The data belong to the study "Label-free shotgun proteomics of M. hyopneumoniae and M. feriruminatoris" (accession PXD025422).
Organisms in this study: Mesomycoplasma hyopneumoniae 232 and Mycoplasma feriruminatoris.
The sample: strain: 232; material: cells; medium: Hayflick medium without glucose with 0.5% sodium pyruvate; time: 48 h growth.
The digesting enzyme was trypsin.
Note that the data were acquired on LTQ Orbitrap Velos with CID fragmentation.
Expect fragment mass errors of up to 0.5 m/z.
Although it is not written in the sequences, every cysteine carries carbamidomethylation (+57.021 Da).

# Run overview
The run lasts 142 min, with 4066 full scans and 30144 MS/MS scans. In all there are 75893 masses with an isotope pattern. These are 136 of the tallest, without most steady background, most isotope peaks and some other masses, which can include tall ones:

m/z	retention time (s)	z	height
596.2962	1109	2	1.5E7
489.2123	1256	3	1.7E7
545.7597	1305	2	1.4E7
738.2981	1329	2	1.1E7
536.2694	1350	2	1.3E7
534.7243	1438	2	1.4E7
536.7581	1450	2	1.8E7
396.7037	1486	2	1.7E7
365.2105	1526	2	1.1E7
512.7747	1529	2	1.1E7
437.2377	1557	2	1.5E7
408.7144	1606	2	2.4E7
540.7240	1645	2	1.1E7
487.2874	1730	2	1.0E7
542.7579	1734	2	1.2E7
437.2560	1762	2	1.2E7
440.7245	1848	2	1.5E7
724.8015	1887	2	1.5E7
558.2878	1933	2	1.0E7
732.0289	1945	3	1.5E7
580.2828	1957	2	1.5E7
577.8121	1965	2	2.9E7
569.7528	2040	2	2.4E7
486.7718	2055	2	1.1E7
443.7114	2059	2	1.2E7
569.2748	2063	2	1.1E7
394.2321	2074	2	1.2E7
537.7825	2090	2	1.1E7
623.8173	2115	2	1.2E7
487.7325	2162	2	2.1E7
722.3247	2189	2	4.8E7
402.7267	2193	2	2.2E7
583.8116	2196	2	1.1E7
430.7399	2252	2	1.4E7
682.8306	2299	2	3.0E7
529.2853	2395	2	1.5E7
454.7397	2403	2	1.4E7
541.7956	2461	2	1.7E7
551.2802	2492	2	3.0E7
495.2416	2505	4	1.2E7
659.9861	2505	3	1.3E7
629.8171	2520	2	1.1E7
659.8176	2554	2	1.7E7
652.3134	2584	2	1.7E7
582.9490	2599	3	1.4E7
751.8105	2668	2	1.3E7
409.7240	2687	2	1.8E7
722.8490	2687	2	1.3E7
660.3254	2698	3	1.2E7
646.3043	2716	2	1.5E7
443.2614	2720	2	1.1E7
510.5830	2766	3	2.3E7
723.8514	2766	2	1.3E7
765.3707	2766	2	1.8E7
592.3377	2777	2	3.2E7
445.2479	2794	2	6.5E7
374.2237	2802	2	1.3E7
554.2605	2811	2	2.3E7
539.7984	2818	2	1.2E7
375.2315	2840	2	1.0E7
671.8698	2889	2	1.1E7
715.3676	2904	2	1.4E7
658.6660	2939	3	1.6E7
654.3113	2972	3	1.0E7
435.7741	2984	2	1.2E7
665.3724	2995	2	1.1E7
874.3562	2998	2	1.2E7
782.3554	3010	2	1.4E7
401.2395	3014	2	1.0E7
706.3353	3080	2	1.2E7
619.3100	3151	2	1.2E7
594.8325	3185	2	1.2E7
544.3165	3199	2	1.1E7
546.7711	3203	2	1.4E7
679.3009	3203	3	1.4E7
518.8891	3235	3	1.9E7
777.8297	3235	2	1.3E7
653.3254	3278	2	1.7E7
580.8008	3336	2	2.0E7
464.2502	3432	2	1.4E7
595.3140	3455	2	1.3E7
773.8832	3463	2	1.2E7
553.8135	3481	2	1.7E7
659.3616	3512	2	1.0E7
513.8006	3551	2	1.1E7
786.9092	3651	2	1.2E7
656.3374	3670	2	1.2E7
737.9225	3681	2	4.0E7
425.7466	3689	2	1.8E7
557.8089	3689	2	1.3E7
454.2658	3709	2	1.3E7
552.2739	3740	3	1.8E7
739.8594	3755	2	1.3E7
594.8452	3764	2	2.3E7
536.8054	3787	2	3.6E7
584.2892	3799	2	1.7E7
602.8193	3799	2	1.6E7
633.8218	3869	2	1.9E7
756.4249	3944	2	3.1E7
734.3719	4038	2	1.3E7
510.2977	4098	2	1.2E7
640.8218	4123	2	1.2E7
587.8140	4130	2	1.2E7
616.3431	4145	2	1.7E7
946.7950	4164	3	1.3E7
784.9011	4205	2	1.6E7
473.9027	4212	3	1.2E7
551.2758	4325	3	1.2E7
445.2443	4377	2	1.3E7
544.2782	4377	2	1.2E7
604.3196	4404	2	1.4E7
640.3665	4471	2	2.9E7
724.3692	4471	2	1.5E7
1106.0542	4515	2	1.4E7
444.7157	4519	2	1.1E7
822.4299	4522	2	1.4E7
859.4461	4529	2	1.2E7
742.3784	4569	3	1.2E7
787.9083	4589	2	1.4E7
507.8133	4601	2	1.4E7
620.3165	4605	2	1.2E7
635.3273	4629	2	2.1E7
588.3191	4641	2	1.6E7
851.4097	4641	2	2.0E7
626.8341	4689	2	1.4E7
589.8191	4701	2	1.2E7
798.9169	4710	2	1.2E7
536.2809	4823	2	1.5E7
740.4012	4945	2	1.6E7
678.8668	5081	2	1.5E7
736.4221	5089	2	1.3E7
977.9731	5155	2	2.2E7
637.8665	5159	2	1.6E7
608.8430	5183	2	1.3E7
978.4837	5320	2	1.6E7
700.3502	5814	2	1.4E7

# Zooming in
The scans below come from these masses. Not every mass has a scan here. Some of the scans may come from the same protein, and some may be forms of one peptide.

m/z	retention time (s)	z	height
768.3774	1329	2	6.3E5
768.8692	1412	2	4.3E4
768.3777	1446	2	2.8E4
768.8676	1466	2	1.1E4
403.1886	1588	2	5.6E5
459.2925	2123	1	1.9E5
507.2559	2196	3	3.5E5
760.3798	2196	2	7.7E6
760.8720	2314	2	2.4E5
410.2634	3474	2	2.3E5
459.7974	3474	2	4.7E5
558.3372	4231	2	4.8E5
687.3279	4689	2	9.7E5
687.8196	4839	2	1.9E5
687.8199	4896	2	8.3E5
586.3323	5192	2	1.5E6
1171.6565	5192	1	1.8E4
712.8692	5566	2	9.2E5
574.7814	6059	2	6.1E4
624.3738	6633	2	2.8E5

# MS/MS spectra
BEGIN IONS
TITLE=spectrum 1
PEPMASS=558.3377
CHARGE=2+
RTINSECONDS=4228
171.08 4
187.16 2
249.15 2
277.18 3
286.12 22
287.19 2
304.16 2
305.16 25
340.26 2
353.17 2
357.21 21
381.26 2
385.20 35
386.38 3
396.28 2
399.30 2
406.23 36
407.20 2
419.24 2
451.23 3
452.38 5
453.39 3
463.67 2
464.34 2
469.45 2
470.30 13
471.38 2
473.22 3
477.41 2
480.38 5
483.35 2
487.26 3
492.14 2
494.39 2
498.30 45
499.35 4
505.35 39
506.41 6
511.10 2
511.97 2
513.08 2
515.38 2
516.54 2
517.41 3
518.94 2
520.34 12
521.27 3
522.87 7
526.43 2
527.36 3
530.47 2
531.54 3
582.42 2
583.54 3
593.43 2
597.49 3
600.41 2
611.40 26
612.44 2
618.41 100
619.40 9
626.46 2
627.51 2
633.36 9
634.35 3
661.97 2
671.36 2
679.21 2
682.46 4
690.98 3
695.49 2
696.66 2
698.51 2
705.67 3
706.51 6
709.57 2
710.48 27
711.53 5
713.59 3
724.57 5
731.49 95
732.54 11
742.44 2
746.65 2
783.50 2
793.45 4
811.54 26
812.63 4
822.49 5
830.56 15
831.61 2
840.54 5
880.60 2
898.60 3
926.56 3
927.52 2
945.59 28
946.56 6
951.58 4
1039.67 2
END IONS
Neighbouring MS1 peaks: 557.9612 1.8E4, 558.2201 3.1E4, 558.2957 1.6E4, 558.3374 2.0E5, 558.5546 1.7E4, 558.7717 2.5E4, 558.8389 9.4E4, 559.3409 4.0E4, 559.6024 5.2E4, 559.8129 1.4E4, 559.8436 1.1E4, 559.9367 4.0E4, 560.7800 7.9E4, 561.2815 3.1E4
Ions assigned:
171.08: b2
286.12: b3
305.16: y3
357.21: a4
385.20: b4
386.38: b4 isotope
406.23: y4
407.20: y4 isotope
470.30: a5
480.38: b5-18
487.26: y5-18
498.30: b5
499.35: b5 isotope
505.35: y5
506.41: y5 isotope
593.43: b6-18
611.40: b6
612.44: b6 isotope
618.41: y6
619.40: y6 isotope
682.46: a7
710.48: b7
711.53: b7 isotope
731.49: y7
732.54: y7 isotope
793.45: b8-18
811.54: b8
830.56: y8
831.61: y8 isotope
880.60: b9-18
898.60: b9
945.59: y9
946.56: y9 isotope
951.58: b10-18
Best candidate: GLDVIIVTSAK [0.99]

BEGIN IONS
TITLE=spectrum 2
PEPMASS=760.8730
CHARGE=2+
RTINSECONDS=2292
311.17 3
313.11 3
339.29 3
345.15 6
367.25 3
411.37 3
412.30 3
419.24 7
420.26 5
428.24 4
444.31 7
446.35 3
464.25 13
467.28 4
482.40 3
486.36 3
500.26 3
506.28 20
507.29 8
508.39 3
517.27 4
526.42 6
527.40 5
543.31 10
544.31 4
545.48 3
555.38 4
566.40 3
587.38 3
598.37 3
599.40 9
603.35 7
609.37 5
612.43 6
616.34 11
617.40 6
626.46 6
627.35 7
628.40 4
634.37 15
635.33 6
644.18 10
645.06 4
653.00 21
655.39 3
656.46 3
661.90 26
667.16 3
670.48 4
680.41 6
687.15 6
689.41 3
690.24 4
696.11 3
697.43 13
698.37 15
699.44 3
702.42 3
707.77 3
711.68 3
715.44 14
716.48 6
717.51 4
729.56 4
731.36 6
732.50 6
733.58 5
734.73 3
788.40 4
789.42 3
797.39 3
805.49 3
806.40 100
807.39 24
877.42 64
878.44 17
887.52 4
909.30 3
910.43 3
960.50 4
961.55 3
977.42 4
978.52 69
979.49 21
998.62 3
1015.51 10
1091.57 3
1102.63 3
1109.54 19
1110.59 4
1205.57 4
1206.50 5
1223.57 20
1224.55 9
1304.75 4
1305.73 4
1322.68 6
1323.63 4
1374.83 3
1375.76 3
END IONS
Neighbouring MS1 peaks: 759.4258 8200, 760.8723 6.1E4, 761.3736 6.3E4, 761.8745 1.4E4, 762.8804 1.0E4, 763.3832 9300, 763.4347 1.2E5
Ions assigned:
412.30: b4
419.24: y4
506.28: y5
507.29: y5 isotope
543.31: b5
544.31: b5 isotope
616.34: a6 or y6-18
626.46: b6-18
627.35: b6-17
628.40: b6-17 isotope
634.37: y6
635.33: y6 isotope
644.18: b6
645.06: b6 isotope
653.00: y13-18^2
661.90: y13^2
697.43: b7-18
698.37: b7-17
699.44: b7-17 isotope
715.44: b7
716.48: b7 isotope
731.36: y7-18
788.40: y8-18
806.40: y8
807.39: y8 isotope
877.42: y9
878.44: y9 isotope
887.52: b9
960.50: y10-18
978.52: y10
979.49: y10 isotope
1015.51: b10
1091.57: y11-18
1102.63: b11
1109.54: y11
1110.59: y11 isotope
1205.57: y12-18
1206.50: y12-17
1223.57: y12
1224.55: y12 isotope
1322.68: y13
1323.63: y13 isotope
Best candidate: VVVNMTAGN(deam)QSSNAK [0.90]

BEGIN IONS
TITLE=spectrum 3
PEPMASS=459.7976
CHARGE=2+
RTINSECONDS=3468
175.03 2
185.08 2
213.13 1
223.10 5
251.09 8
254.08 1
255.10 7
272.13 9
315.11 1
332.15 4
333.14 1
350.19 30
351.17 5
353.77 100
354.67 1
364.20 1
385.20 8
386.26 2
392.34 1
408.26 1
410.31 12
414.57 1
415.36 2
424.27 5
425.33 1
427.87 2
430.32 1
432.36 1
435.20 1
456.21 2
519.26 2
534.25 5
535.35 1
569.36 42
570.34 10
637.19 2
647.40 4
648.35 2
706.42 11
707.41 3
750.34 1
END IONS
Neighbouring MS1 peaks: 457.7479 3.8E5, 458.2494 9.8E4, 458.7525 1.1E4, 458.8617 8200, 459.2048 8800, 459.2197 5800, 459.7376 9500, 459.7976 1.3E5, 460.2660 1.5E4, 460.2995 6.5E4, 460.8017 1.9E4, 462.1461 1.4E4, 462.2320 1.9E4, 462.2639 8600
Ions assigned:
175.03: y1
255.10: y2-17
272.13: y2
332.15: b3-18
350.19: b3
351.17: b3 isotope
353.77: y6^2
385.20: y3
386.26: y3 isotope
410.31: y7^2
534.25: b5
535.35: b5 isotope
569.36: y5
570.34: y5 isotope
647.40: b6
648.35: b6 isotope
706.42: y6
707.41: y6 isotope
Best candidate: VLHIAIPR [0.99]

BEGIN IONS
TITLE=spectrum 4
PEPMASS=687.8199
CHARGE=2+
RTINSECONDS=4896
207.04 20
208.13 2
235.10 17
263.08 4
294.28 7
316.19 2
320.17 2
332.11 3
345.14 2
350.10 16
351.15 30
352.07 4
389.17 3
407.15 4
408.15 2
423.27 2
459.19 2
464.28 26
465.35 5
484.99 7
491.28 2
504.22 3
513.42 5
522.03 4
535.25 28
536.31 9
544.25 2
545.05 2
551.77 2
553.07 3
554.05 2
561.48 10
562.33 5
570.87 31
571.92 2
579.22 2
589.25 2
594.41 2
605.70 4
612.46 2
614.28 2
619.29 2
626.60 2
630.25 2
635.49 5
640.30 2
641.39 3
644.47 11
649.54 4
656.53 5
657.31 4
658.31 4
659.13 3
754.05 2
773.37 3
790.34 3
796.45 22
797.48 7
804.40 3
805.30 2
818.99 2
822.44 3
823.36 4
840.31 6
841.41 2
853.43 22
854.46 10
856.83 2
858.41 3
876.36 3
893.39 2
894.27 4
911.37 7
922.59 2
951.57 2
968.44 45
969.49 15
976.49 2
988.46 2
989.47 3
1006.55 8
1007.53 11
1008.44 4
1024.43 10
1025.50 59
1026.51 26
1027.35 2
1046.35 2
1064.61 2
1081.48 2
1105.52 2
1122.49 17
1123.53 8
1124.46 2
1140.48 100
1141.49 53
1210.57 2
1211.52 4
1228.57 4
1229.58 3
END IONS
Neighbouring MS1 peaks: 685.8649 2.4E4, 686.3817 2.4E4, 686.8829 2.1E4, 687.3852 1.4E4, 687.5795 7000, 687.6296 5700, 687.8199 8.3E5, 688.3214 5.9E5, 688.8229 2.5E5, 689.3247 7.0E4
Ions assigned:
207.04: a2
235.10: b2
294.28: y2
332.11: b3-18
350.10: b3
351.15: y3
352.07: y3 isotope
389.17: b4-18
407.15: b4
464.28: y4
465.35: y4 isotope
504.22: b5-18
535.25: y5
536.31: y5 isotope
570.87: y11^2
579.22: b6
644.47: y12^2
796.45: y7
797.48: y7 isotope
823.36: b8-17
840.31: b8
841.41: b8 isotope
853.43: y8
854.46: y8 isotope
893.39: b9-18
894.27: b9-17
911.37: b9
968.44: y9
969.49: y9 isotope
1007.53: b10-17 or y10-18
1024.43: b10
1025.50: y10
1026.51: y10 isotope
1081.48: b11
1122.49: y11-18
1140.48: y11
1141.49: y11 isotope
1211.52: b12-17
1228.57: b12
1229.58: b12 isotope
Best candidate: SFDGN(deam)GNFALGFK [0.99]

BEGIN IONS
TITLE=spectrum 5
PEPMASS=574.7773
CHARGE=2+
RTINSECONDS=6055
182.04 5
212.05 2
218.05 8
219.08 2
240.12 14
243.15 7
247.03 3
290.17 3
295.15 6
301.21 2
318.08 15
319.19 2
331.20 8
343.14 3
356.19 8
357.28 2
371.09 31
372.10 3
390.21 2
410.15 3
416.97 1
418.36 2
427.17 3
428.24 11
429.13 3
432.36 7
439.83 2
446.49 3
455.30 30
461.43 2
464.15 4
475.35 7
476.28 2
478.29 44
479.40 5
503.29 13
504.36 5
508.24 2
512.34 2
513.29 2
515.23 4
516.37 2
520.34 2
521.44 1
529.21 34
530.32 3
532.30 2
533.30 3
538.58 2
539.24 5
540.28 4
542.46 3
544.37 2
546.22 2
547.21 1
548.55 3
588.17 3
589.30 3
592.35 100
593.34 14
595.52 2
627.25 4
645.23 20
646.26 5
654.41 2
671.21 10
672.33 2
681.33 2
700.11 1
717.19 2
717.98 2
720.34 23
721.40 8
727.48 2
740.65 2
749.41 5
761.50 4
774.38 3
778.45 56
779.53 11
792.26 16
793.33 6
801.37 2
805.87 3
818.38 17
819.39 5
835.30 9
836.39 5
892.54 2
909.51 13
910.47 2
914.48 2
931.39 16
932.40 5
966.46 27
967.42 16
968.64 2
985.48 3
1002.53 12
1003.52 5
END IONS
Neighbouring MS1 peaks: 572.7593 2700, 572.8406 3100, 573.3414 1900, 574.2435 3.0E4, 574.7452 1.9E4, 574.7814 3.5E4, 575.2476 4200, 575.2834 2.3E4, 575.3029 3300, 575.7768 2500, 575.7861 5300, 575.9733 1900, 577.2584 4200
Ions assigned:
218.05: y2
240.12: b2
331.20: y3
343.14: a3
371.09: b3
372.10: b3 isotope
455.30: y7^2
478.29: y4
479.40: y4 isotope
529.21: a4
539.24: b4-18
592.35: y5
593.34: y5 isotope
671.21: b5
672.33: b5 isotope
761.50: y6-17
778.45: y6
779.53: y6 isotope
801.37: b6-17
818.38: b6
819.39: b6 isotope
892.54: y7-17
909.51: y7
910.47: y7 isotope
914.48: b7-17
931.39: b7
932.40: b7 isotope
985.48: b8-17
1002.53: b8
1003.52: b8 isotope
Best candidate: (pyro)-QQMWNFLAK [0.90]

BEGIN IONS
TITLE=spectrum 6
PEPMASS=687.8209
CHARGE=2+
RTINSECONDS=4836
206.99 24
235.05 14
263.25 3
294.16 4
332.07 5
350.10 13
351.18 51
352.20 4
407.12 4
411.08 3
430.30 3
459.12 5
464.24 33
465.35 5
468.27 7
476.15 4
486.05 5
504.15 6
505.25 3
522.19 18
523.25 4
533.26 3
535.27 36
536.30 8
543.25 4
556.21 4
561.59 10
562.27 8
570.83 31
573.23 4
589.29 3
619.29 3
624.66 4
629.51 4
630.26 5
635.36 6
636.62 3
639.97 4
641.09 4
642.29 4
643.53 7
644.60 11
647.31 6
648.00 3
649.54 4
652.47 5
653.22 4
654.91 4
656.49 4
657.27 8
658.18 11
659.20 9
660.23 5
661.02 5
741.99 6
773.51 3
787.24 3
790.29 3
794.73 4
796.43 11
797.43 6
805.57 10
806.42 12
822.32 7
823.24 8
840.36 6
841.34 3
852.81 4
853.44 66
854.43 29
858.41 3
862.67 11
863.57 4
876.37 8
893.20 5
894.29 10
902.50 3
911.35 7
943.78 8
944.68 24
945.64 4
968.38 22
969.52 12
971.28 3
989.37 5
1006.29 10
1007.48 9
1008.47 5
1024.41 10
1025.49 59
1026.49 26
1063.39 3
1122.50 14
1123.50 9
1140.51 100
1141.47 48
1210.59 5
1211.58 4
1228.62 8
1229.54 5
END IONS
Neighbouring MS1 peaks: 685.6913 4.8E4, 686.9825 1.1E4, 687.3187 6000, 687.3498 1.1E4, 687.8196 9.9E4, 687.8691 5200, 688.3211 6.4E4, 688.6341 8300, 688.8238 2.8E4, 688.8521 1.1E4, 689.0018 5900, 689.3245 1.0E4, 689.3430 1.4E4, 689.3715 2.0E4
The same precursor as scan 4. Recurring here: that scan's y5, y7, y8, y9, y10, y11, y11^2 and y12^2.
Ions assigned:
206.99: a2
235.05: b2
294.16: y2
332.07: b3-18
350.10: b3
351.18: y3
352.20: y3 isotope
407.12: b4
464.24: y4
465.35: y4 isotope
504.15: b5-18
522.19: b5
523.25: b5 isotope
535.27: y5
536.30: y5 isotope
570.83: y11^2
644.60: y12^2
796.43: y7
797.43: y7 isotope
822.32: b8-18
823.24: b8-17
840.36: b8
841.34: b8 isotope
853.44: y8
854.43: y8 isotope
894.29: b9-17
911.35: b9
968.38: y9
969.52: y9 isotope
1024.41: b10
1025.49: y10
1026.49: y10 isotope
1063.39: b11-18
1122.50: y11-18
1140.51: y11
1141.47: y11 isotope
1210.59: b12-18
1228.62: b12
1229.54: b12 isotope
Best candidate: SFDGN(deam)GNFALGFK [0.99]

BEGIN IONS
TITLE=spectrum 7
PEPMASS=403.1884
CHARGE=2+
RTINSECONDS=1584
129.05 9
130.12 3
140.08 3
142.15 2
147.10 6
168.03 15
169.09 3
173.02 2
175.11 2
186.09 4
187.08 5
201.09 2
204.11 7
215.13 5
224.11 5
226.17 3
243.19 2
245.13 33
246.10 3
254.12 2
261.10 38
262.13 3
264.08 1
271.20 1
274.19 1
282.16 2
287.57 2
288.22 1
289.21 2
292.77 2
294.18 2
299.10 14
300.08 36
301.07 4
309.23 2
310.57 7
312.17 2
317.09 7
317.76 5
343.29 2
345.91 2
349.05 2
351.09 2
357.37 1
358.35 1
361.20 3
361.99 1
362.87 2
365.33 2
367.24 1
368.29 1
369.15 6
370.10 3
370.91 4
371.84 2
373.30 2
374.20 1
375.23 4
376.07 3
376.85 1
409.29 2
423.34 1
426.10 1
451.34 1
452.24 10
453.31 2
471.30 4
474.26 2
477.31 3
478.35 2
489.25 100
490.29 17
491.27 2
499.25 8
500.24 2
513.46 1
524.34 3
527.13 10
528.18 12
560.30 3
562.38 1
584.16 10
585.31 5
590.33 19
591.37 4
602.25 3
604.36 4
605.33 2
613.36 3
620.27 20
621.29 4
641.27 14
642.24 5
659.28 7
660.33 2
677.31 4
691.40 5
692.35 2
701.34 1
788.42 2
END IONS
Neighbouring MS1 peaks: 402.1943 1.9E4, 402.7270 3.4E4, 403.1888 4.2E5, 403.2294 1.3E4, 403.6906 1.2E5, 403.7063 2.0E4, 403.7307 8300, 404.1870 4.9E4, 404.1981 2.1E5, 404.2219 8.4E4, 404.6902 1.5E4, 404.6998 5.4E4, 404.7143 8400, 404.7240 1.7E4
Ions assigned:
129.05: y1-18
147.10: y1
168.03: b2-18
187.08: y2-17
204.11: y2
245.13: y5^2
261.10: y3
299.10: b3-18
300.08: b3-17
317.09: b3
489.25: y5
490.29: y5 isotope
527.13: b5-18
528.18: b5-17
584.16: b6-18
585.31: b6-18 isotope
602.25: b6
620.27: y6
621.29: y6 isotope
641.27: b7-18
659.28: b7
660.33: b7 isotope
677.31: y7
Best candidate: QGMPMGGK [0.99]

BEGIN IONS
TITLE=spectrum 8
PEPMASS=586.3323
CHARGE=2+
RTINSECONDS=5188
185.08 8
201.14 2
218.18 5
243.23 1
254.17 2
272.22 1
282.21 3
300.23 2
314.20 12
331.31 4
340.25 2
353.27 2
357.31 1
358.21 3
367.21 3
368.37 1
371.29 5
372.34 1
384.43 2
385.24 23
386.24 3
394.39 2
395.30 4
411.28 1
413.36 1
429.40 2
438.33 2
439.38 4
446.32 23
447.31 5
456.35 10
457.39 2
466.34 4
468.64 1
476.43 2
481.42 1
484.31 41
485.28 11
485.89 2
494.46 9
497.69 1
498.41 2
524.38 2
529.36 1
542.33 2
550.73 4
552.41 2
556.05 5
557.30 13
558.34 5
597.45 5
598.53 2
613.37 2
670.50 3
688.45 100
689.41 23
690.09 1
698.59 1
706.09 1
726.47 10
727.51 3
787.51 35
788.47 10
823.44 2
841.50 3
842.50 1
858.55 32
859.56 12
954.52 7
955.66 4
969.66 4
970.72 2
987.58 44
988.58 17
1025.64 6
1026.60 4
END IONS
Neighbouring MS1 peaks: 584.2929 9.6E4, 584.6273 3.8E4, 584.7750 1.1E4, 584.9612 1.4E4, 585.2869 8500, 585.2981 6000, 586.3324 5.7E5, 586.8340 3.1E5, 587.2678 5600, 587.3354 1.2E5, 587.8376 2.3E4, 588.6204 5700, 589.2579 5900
Ions assigned:
185.08: b2
218.18: y2
314.20: b3
331.31: y3
367.21: b4-18
368.37: b4-18 isotope
385.24: b4
386.24: b4 isotope
446.32: y4
447.31: y4 isotope
456.35: a5
466.34: b5-18
484.31: b5
485.28: b5 isotope
494.46: y9^2
557.30: y5-18
597.45: b6
598.53: b6 isotope
670.50: y6-18
688.45: y6
689.41: y6 isotope
726.47: b7
727.51: b7 isotope
787.51: y7
788.47: y7 isotope
823.44: b8-18
858.55: y8
859.56: y8 isotope
954.52: b9
955.66: b9 isotope
969.66: y9-18
970.72: y9-18 isotope
987.58: y9
988.58: y9 isotope
1025.64: b10
1026.60: b10 isotope
Best candidate: AIEAVLEDLAK [0.99]

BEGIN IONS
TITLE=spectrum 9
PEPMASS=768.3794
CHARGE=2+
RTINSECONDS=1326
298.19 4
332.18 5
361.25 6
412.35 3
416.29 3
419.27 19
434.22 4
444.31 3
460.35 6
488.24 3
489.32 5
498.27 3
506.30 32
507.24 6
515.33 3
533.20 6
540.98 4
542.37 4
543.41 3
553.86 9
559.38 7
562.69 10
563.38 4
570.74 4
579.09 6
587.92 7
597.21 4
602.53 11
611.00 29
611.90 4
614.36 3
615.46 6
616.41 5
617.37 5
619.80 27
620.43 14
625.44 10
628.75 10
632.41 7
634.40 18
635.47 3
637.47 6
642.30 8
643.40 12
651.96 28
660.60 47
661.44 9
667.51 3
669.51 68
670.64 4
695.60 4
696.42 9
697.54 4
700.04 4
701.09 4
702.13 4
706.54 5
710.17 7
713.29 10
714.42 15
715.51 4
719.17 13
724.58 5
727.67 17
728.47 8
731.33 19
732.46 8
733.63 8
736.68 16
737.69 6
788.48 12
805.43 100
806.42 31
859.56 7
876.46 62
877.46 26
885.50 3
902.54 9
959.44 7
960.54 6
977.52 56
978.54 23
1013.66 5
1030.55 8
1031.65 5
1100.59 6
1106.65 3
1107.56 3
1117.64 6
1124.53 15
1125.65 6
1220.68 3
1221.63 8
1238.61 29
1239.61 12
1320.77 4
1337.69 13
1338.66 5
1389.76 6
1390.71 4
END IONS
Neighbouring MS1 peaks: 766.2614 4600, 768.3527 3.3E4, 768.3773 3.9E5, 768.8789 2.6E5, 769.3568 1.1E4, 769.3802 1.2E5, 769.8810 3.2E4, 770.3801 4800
Relative to scan 2, this peptide measures about 15.01 Da heavier. Shared peaks include scan 2's b4, y4, y5 and y6. Shifted by that mass: scan 2's b9 to 902.54, b10 to 1030.55, b11 to 1117.64, y11 to 1124.53, y12 to 1238.61.
Ions assigned:
298.19: b3
332.18: y3
412.35: b4
419.27: y4
506.30: y5
507.24: y5 isotope
542.37: b5-17
553.86: y11-18^2
559.38: b5
611.00: y12-18^2
619.80: y12^2
632.41: a6
634.40: y6
635.47: y6 isotope
642.30: b6-18
643.40: b6-17
660.60: y13-18^2 or b6
669.51: y13^2
714.42: b7-17
715.51: b7-17 isotope
719.17: y14^2
731.33: b7 or y7-17
788.48: b8
805.43: y8
806.42: y8 isotope
876.46: y9
877.46: y9 isotope
885.50: b9-17
902.54: b9
959.44: y10-18
977.52: y10
978.54: y10 isotope
1030.55: b10
1031.65: b10 isotope
1100.59: b11-17
1117.64: b11
1124.53: y11
1125.65: y11 isotope
1221.63: y12-17
1238.61: y12
1239.61: y12 isotope
1337.69: y13
1338.66: y13 isotope
1389.76: b14
1390.71: b14 isotope
Best candidate: VVVNM(ox)TAGNQSSNAK [0.99]

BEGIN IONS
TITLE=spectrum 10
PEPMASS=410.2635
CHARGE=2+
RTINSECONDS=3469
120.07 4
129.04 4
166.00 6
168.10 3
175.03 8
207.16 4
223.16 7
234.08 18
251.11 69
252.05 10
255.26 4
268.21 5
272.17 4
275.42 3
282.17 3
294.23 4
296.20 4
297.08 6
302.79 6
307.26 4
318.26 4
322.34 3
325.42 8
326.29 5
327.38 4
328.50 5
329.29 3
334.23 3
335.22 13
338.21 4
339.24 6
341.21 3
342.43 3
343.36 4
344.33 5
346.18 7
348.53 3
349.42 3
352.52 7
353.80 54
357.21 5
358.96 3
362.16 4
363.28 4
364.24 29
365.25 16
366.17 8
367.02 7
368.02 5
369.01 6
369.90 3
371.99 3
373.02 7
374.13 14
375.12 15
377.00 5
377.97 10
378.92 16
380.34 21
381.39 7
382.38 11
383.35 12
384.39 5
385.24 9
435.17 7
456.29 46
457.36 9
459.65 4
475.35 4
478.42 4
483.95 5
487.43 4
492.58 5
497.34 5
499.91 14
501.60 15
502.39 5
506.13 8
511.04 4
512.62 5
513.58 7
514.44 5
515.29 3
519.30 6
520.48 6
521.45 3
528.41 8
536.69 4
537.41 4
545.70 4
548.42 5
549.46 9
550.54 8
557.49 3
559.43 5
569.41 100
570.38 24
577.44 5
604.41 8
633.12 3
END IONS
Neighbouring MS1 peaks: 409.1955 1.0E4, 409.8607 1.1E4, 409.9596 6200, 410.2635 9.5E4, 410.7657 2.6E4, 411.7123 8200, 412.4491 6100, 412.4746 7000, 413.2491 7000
Against scan 3, the neutral mass is about 99.07 Da lighter. The two peak together, so the shorter may have broken off the longer in the ion source. The peaks in common include that scan's y1, y2, y3, y5 and y6^2. Moved by the same mass: that scan's b3 to 251.11 (b2 here), b6 to 548.42 (b5 here).
Ions assigned:
175.03: y1
223.16: a2
251.11: b2
272.17: y2
346.18: b3-18
353.80: y6^2
364.24: b3
385.24: y3
456.29: y4
457.36: y4 isotope
548.42: b5
569.41: y5
570.38: y5 isotope
Best candidate: LHIAIPR [0.99]

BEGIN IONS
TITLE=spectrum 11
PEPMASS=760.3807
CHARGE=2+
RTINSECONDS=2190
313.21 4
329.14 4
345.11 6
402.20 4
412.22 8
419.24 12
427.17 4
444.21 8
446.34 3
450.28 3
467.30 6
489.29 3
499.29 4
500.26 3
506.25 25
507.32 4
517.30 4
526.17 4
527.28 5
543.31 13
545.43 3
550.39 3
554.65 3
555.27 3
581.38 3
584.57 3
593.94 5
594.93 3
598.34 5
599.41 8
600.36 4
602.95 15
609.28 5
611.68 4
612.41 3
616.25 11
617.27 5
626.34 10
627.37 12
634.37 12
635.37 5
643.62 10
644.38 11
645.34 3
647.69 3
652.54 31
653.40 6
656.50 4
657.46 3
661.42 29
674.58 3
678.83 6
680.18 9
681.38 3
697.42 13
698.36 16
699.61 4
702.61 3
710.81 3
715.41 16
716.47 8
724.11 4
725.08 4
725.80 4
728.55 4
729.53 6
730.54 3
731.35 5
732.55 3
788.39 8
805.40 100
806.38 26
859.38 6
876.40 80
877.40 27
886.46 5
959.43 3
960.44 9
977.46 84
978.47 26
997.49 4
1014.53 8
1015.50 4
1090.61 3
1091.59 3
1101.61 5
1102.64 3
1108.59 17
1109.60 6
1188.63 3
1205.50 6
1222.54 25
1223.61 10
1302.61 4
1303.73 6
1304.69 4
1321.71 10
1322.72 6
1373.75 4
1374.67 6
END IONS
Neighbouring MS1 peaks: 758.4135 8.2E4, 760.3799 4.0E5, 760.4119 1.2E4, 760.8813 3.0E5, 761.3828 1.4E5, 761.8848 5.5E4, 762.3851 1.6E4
Compared with scan 2, this peptide measures about 0.98 Da lighter. The peaks in common include scan 2's b4, b5, b6, b7, y4, y5, y6 and y13^2.
Ions assigned:
402.20: y4-17
412.22: b4
419.24: y4
506.25: y5
507.32: y5 isotope
543.31: b5
602.95: y12-18^2
616.25: y6-18 or a6
626.34: b6-18
627.37: b6-17
634.37: y6
635.37: y6 isotope
644.38: b6
645.34: b6 isotope
652.54: y13-18^2
661.42: y13^2
697.42: b7-18
698.36: b7-17
715.41: b7
716.47: b7 isotope
731.35: y7-17
788.39: y8-17
805.40: y8
806.38: y8 isotope
859.38: y9-17
876.40: y9
877.40: y9 isotope
886.46: b9
959.43: y10-18
960.44: y10-17
977.46: y10
978.47: y10 isotope
997.49: b10-17
1014.53: b10
1015.50: b10 isotope
1091.59: y11-17
1101.61: b11
1102.64: b11 isotope
1108.59: y11
1109.60: y11 isotope
1188.63: b12
1205.50: y12-17
1222.54: y12
1223.61: y12 isotope
1302.61: b13
1321.71: y13
1322.72: y13 isotope
1373.75: b14
Best candidate: VVVNMTAGNQSSNAK [0.99]

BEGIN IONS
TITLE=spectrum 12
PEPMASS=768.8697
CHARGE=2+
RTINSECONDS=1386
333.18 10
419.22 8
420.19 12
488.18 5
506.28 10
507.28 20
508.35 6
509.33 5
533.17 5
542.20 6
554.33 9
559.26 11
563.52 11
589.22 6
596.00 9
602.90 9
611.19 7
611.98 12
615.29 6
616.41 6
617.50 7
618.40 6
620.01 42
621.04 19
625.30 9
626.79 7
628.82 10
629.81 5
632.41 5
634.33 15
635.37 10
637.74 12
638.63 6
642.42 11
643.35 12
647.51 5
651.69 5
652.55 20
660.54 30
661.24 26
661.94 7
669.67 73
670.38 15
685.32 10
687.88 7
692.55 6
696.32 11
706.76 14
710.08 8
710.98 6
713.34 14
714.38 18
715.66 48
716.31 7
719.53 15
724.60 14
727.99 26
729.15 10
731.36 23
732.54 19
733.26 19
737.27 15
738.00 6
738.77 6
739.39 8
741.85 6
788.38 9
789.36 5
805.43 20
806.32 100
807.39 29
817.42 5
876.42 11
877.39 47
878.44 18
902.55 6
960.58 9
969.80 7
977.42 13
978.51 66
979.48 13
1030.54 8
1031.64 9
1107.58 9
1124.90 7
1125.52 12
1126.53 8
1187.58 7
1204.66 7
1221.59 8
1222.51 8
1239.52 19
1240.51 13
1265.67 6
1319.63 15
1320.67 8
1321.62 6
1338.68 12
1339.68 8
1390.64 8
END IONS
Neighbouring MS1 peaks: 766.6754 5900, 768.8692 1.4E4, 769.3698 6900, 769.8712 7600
Relative to scan 9, the neutral mass is about 0.98 Da heavier. Shared peaks include that scan's b5, b8, b9, b10, y12^2, y13^2 and y14^2.
Ions assigned:
333.18: y3
420.19: y4
507.28: y5
508.35: y5 isotope
542.20: b5-17
559.26: b5
563.52: y11^2
620.01: y12^2
632.41: a6
642.42: b6-18
643.35: b6-17
669.67: y13^2
713.34: b7-18
714.38: b7-17
719.53: y14^2
731.36: b7
788.38: b8
806.32: y8
807.39: y8 isotope
877.39: y9
878.44: y9 isotope
902.55: b9
978.51: y10
979.48: y10 isotope
1030.54: b10
1125.52: y11
1126.53: y11 isotope
1187.58: b12-17
1204.66: b12
1221.59: y12-18
1222.51: y12-17
1239.52: y12
1240.51: y12 isotope
1319.63: b13
1338.68: y13
1339.68: y13 isotope
1390.64: b14
Best candidate: VVVNM(ox)TAGNQSSN(deam)AK [0.95]

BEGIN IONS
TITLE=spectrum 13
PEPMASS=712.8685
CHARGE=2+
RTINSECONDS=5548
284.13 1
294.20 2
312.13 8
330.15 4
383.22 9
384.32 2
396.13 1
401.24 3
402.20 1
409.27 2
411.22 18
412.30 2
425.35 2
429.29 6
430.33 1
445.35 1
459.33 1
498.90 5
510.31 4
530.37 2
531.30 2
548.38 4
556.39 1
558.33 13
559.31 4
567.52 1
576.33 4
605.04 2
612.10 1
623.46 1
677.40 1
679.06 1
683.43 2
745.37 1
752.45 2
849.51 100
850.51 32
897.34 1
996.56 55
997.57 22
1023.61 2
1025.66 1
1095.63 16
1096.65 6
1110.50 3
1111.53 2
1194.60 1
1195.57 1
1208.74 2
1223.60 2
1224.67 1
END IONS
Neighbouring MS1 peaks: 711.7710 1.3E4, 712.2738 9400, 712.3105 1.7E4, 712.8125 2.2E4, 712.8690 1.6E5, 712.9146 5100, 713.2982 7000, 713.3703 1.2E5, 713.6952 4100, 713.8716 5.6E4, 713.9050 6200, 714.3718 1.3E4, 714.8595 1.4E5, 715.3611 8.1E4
Ions assigned:
312.13: b3-18
330.15: b3
401.24: a4
409.27: y3
411.22: b4-18
429.29: b4
430.33: b4 isotope
498.90: y8^2
510.31: y4
558.33: b5-18
576.33: b5
849.51: y7
850.51: y7 isotope
996.56: y8
997.57: y8 isotope
1095.63: y9
1096.65: y9 isotope
Best candidate: ESIVFPEITFDK [0.99]

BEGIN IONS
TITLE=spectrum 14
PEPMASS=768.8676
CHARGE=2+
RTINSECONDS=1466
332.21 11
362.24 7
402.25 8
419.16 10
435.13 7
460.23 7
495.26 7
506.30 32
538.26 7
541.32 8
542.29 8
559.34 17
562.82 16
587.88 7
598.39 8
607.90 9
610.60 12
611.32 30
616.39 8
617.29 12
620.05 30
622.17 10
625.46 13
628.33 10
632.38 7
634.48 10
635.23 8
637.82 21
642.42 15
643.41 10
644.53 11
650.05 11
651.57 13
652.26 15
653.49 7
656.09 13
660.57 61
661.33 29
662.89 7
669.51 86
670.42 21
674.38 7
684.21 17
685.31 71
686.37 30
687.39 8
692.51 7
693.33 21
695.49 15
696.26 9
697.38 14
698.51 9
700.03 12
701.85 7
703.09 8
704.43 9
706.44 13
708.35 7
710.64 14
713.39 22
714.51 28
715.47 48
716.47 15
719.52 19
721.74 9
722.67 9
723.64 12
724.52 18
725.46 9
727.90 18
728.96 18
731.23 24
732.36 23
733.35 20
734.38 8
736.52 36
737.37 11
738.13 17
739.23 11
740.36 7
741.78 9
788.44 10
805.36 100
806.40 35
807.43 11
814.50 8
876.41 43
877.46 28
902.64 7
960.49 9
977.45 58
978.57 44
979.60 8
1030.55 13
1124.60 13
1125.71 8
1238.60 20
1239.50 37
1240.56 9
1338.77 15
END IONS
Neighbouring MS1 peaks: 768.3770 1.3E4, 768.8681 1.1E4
Ions assigned:
332.21: y3
402.25: y4-17
419.16: y4
506.30: y5
541.32: b5-18
559.34: b5
616.39: y6-18
617.29: y6-17
632.38: a6
634.48: y6
642.42: b6-18
660.57: b6
713.39: b7-18
719.52: y14^2
731.23: b7 or y7-18
788.44: b8
806.40: y8
807.43: y8 isotope
960.49: y10-18
1239.50: y12
1240.56: y12 isotope
1338.77: y13
Best candidate: VVVNM(ox)TAGN(deam)QSSNAK [0.40] / VVVN(deam)M(ox)TAGNQSSNAK [0.20] / VVVNM(ox)TAGNQ(deam)SSNAK [0.20] / VVVNM(ox)TAGNQSSNAK with an M+1 precursor [0.15]

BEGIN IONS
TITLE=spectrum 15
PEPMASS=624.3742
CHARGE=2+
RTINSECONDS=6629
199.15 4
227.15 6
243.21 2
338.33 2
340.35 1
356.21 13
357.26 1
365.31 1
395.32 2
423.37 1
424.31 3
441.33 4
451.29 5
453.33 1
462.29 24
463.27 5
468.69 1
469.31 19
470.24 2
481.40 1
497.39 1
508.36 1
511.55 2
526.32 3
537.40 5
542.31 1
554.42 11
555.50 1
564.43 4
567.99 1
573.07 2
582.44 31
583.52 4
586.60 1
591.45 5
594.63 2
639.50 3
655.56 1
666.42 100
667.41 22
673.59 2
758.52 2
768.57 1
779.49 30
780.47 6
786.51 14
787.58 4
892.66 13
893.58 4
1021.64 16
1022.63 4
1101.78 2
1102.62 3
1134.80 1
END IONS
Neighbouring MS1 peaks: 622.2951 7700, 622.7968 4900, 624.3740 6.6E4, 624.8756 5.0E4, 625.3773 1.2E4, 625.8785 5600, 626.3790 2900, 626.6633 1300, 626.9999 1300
Ions assigned:
199.15: a2
227.15: b2
338.33: b3-18
356.21: b3
357.26: b3 isotope
365.31: y3
441.33: a4
451.29: b4-18
462.29: y4
463.27: y4 isotope
469.31: b4
470.24: b4 isotope
554.42: a5
564.43: b5-18
582.44: b5
583.52: b5 isotope
591.45: y5-18
639.50: b6
666.42: y6
667.41: y6 isotope
758.52: a7
779.49: y7
780.47: y7 isotope
786.51: b7
787.58: b7 isotope
892.66: y8
893.58: y8 isotope
1021.64: y9
1022.63: y9 isotope
1101.78: b10
Best candidate: LLELLGFPFAK [0.99]

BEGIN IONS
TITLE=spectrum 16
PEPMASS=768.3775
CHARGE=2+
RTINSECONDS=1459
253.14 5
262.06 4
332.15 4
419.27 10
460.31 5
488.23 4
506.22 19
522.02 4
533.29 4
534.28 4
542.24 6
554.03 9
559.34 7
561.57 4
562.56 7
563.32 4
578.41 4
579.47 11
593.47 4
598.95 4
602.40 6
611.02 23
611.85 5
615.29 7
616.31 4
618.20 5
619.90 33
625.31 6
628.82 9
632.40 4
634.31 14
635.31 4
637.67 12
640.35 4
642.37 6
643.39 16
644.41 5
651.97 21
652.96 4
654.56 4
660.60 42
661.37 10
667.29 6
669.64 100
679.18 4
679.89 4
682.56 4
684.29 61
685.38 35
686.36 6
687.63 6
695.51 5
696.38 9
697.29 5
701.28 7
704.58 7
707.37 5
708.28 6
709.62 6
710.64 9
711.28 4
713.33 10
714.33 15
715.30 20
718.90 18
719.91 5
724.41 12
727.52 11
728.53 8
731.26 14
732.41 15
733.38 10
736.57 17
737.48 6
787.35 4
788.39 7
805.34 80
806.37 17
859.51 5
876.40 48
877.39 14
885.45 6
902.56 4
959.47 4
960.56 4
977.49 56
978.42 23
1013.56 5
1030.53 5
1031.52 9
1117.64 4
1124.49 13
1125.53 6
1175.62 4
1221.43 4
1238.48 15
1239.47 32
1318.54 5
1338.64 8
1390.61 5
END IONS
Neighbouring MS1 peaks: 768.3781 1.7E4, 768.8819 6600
Same precursor as scan 9, but 2 min later. Recurring here: that scan's y8, y9, y10, y11, y12, y12^2, y13^2 and y14^2.
Ions assigned:
332.15: y3
419.27: y4
488.23: y5-18
506.22: y5
542.24: b5-17
559.34: b5
619.90: y12^2
632.40: a6
634.31: y6
635.31: y6 isotope
642.37: b6-18
643.39: b6-17
644.41: b6-17 isotope
669.64: y13^2
713.33: b7-18
714.33: b7-17
718.90: y14^2
731.26: b7
787.35: y8-18
788.39: b8
805.34: y8
806.37: y8 isotope
876.40: y9
877.39: y9 isotope
885.45: b9-17
902.56: b9
959.47: y10-18
977.49: y10
978.42: y10 isotope
1030.53: b10
1117.64: b11
1124.49: y11
1125.53: y11 isotope
1238.48: y12
1318.54: b13
Best candidate: VVVNM(ox)TAGNQSSNAK [0.99]

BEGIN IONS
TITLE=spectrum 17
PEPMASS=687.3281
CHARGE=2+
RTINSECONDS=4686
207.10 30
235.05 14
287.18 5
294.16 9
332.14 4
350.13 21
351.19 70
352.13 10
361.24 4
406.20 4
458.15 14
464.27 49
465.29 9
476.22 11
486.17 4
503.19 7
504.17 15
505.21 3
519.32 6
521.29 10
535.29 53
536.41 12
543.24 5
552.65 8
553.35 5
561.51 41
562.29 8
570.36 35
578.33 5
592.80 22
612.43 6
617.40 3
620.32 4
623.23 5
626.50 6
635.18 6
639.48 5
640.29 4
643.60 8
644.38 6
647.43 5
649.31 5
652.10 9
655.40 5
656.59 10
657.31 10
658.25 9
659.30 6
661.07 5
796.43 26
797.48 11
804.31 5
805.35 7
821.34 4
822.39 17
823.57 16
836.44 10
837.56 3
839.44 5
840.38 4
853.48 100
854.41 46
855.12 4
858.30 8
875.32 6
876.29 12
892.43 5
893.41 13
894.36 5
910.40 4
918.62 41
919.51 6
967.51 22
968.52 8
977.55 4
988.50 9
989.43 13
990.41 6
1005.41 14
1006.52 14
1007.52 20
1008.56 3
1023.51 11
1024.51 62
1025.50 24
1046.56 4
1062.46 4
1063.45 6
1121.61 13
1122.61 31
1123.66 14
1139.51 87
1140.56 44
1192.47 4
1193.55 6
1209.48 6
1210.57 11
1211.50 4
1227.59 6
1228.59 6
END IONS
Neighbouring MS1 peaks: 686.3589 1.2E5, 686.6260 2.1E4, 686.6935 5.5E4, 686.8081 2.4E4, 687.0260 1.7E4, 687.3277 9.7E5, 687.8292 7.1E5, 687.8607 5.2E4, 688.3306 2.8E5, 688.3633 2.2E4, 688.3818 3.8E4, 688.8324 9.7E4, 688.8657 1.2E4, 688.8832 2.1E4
Against scan 4, the neutral mass is about 0.98 Da lighter. Recurring here: scan 4's b2, b3, y2, y3, y4, y5, y7 and y8.
Ions assigned:
207.10: a2
235.05: b2
294.16: y2
332.14: b3-18
350.13: b3
351.19: y3
352.13: y3 isotope
464.27: y4
465.29: y4 isotope
503.19: b5-18
504.17: b5-17
505.21: b5-17 isotope
521.29: b5
535.29: y5
536.41: y5 isotope
570.36: y11^2
578.33: b6
796.43: y7
797.48: y7 isotope
821.34: b8-18
822.39: b8-17
836.44: y8-17
837.56: y8-17 isotope
839.44: b8
853.48: y8
854.41: y8 isotope
892.43: b9-18
893.41: b9-17
894.36: b9-17 isotope
910.40: b9
967.51: y9
968.52: y9 isotope
1005.41: b10-18
1006.52: y10-18 or b10-17
1007.52: y10-17
1008.56: y10-17 isotope
1023.51: b10
1024.51: y10
1025.50: y10 isotope
1062.46: b11-18
1063.45: b11-17
1121.61: y11-18
1139.51: y11
1140.56: y11 isotope
1209.48: b12-18
1210.57: b12-17
1211.50: b12-17 isotope
1227.59: b12
1228.59: b12 isotope
Best candidate: SFDGNGNFALGFK [0.99]

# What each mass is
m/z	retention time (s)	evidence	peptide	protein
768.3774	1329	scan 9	VVVNM(ox)TAGNQSSNAK	rplE
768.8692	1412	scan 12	VVVNM(ox)TAGNQSSN(deam)AK	rplE
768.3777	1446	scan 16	VVVNM(ox)TAGNQSSNAK	rplE
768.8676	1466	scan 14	VVVNM(ox)TAGN(deam)QSSNAK (modification uncertain)	rplE
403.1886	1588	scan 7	QGMPMGGK	rplE
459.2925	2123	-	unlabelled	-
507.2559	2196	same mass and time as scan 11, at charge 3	VVVNMTAGNQSSNAK	rplE
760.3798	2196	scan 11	VVVNMTAGNQSSNAK	rplE
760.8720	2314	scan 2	VVVNMTAGN(deam)QSSNAK	rplE
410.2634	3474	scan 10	LHIAIPR	rplE
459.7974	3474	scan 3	VLHIAIPR	rplE
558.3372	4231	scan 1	GLDVIIVTSAK	rplE
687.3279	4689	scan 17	SFDGNGNFALGFK	rplE
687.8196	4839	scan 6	SFDGN(deam)GNFALGFK	rplE
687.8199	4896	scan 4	SFDGN(deam)GNFALGFK	rplE
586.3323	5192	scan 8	AIEAVLEDLAK	rplE
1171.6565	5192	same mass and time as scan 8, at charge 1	AIEAVLEDLAK	rplE
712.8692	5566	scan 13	ESIVFPEITFDK	rplE
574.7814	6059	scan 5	(pyro)-QQMWNFLAK	rplE
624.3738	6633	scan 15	LLELLGFPFAK	rplE

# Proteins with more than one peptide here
- Scans 1, 2, 3, 4, 5, 6, 7, 8, 9, 10, 11, 12, 13, 14, 15, 16 and 17: 10 peptides of Large ribosomal subunit protein uL5 (rplE, Q601K2, Mesomycoplasma hyopneumoniae). These scans cover residues 34-59, 81-88, 94-110, 121-145, 151-161 and 169-179 of its 181 residues.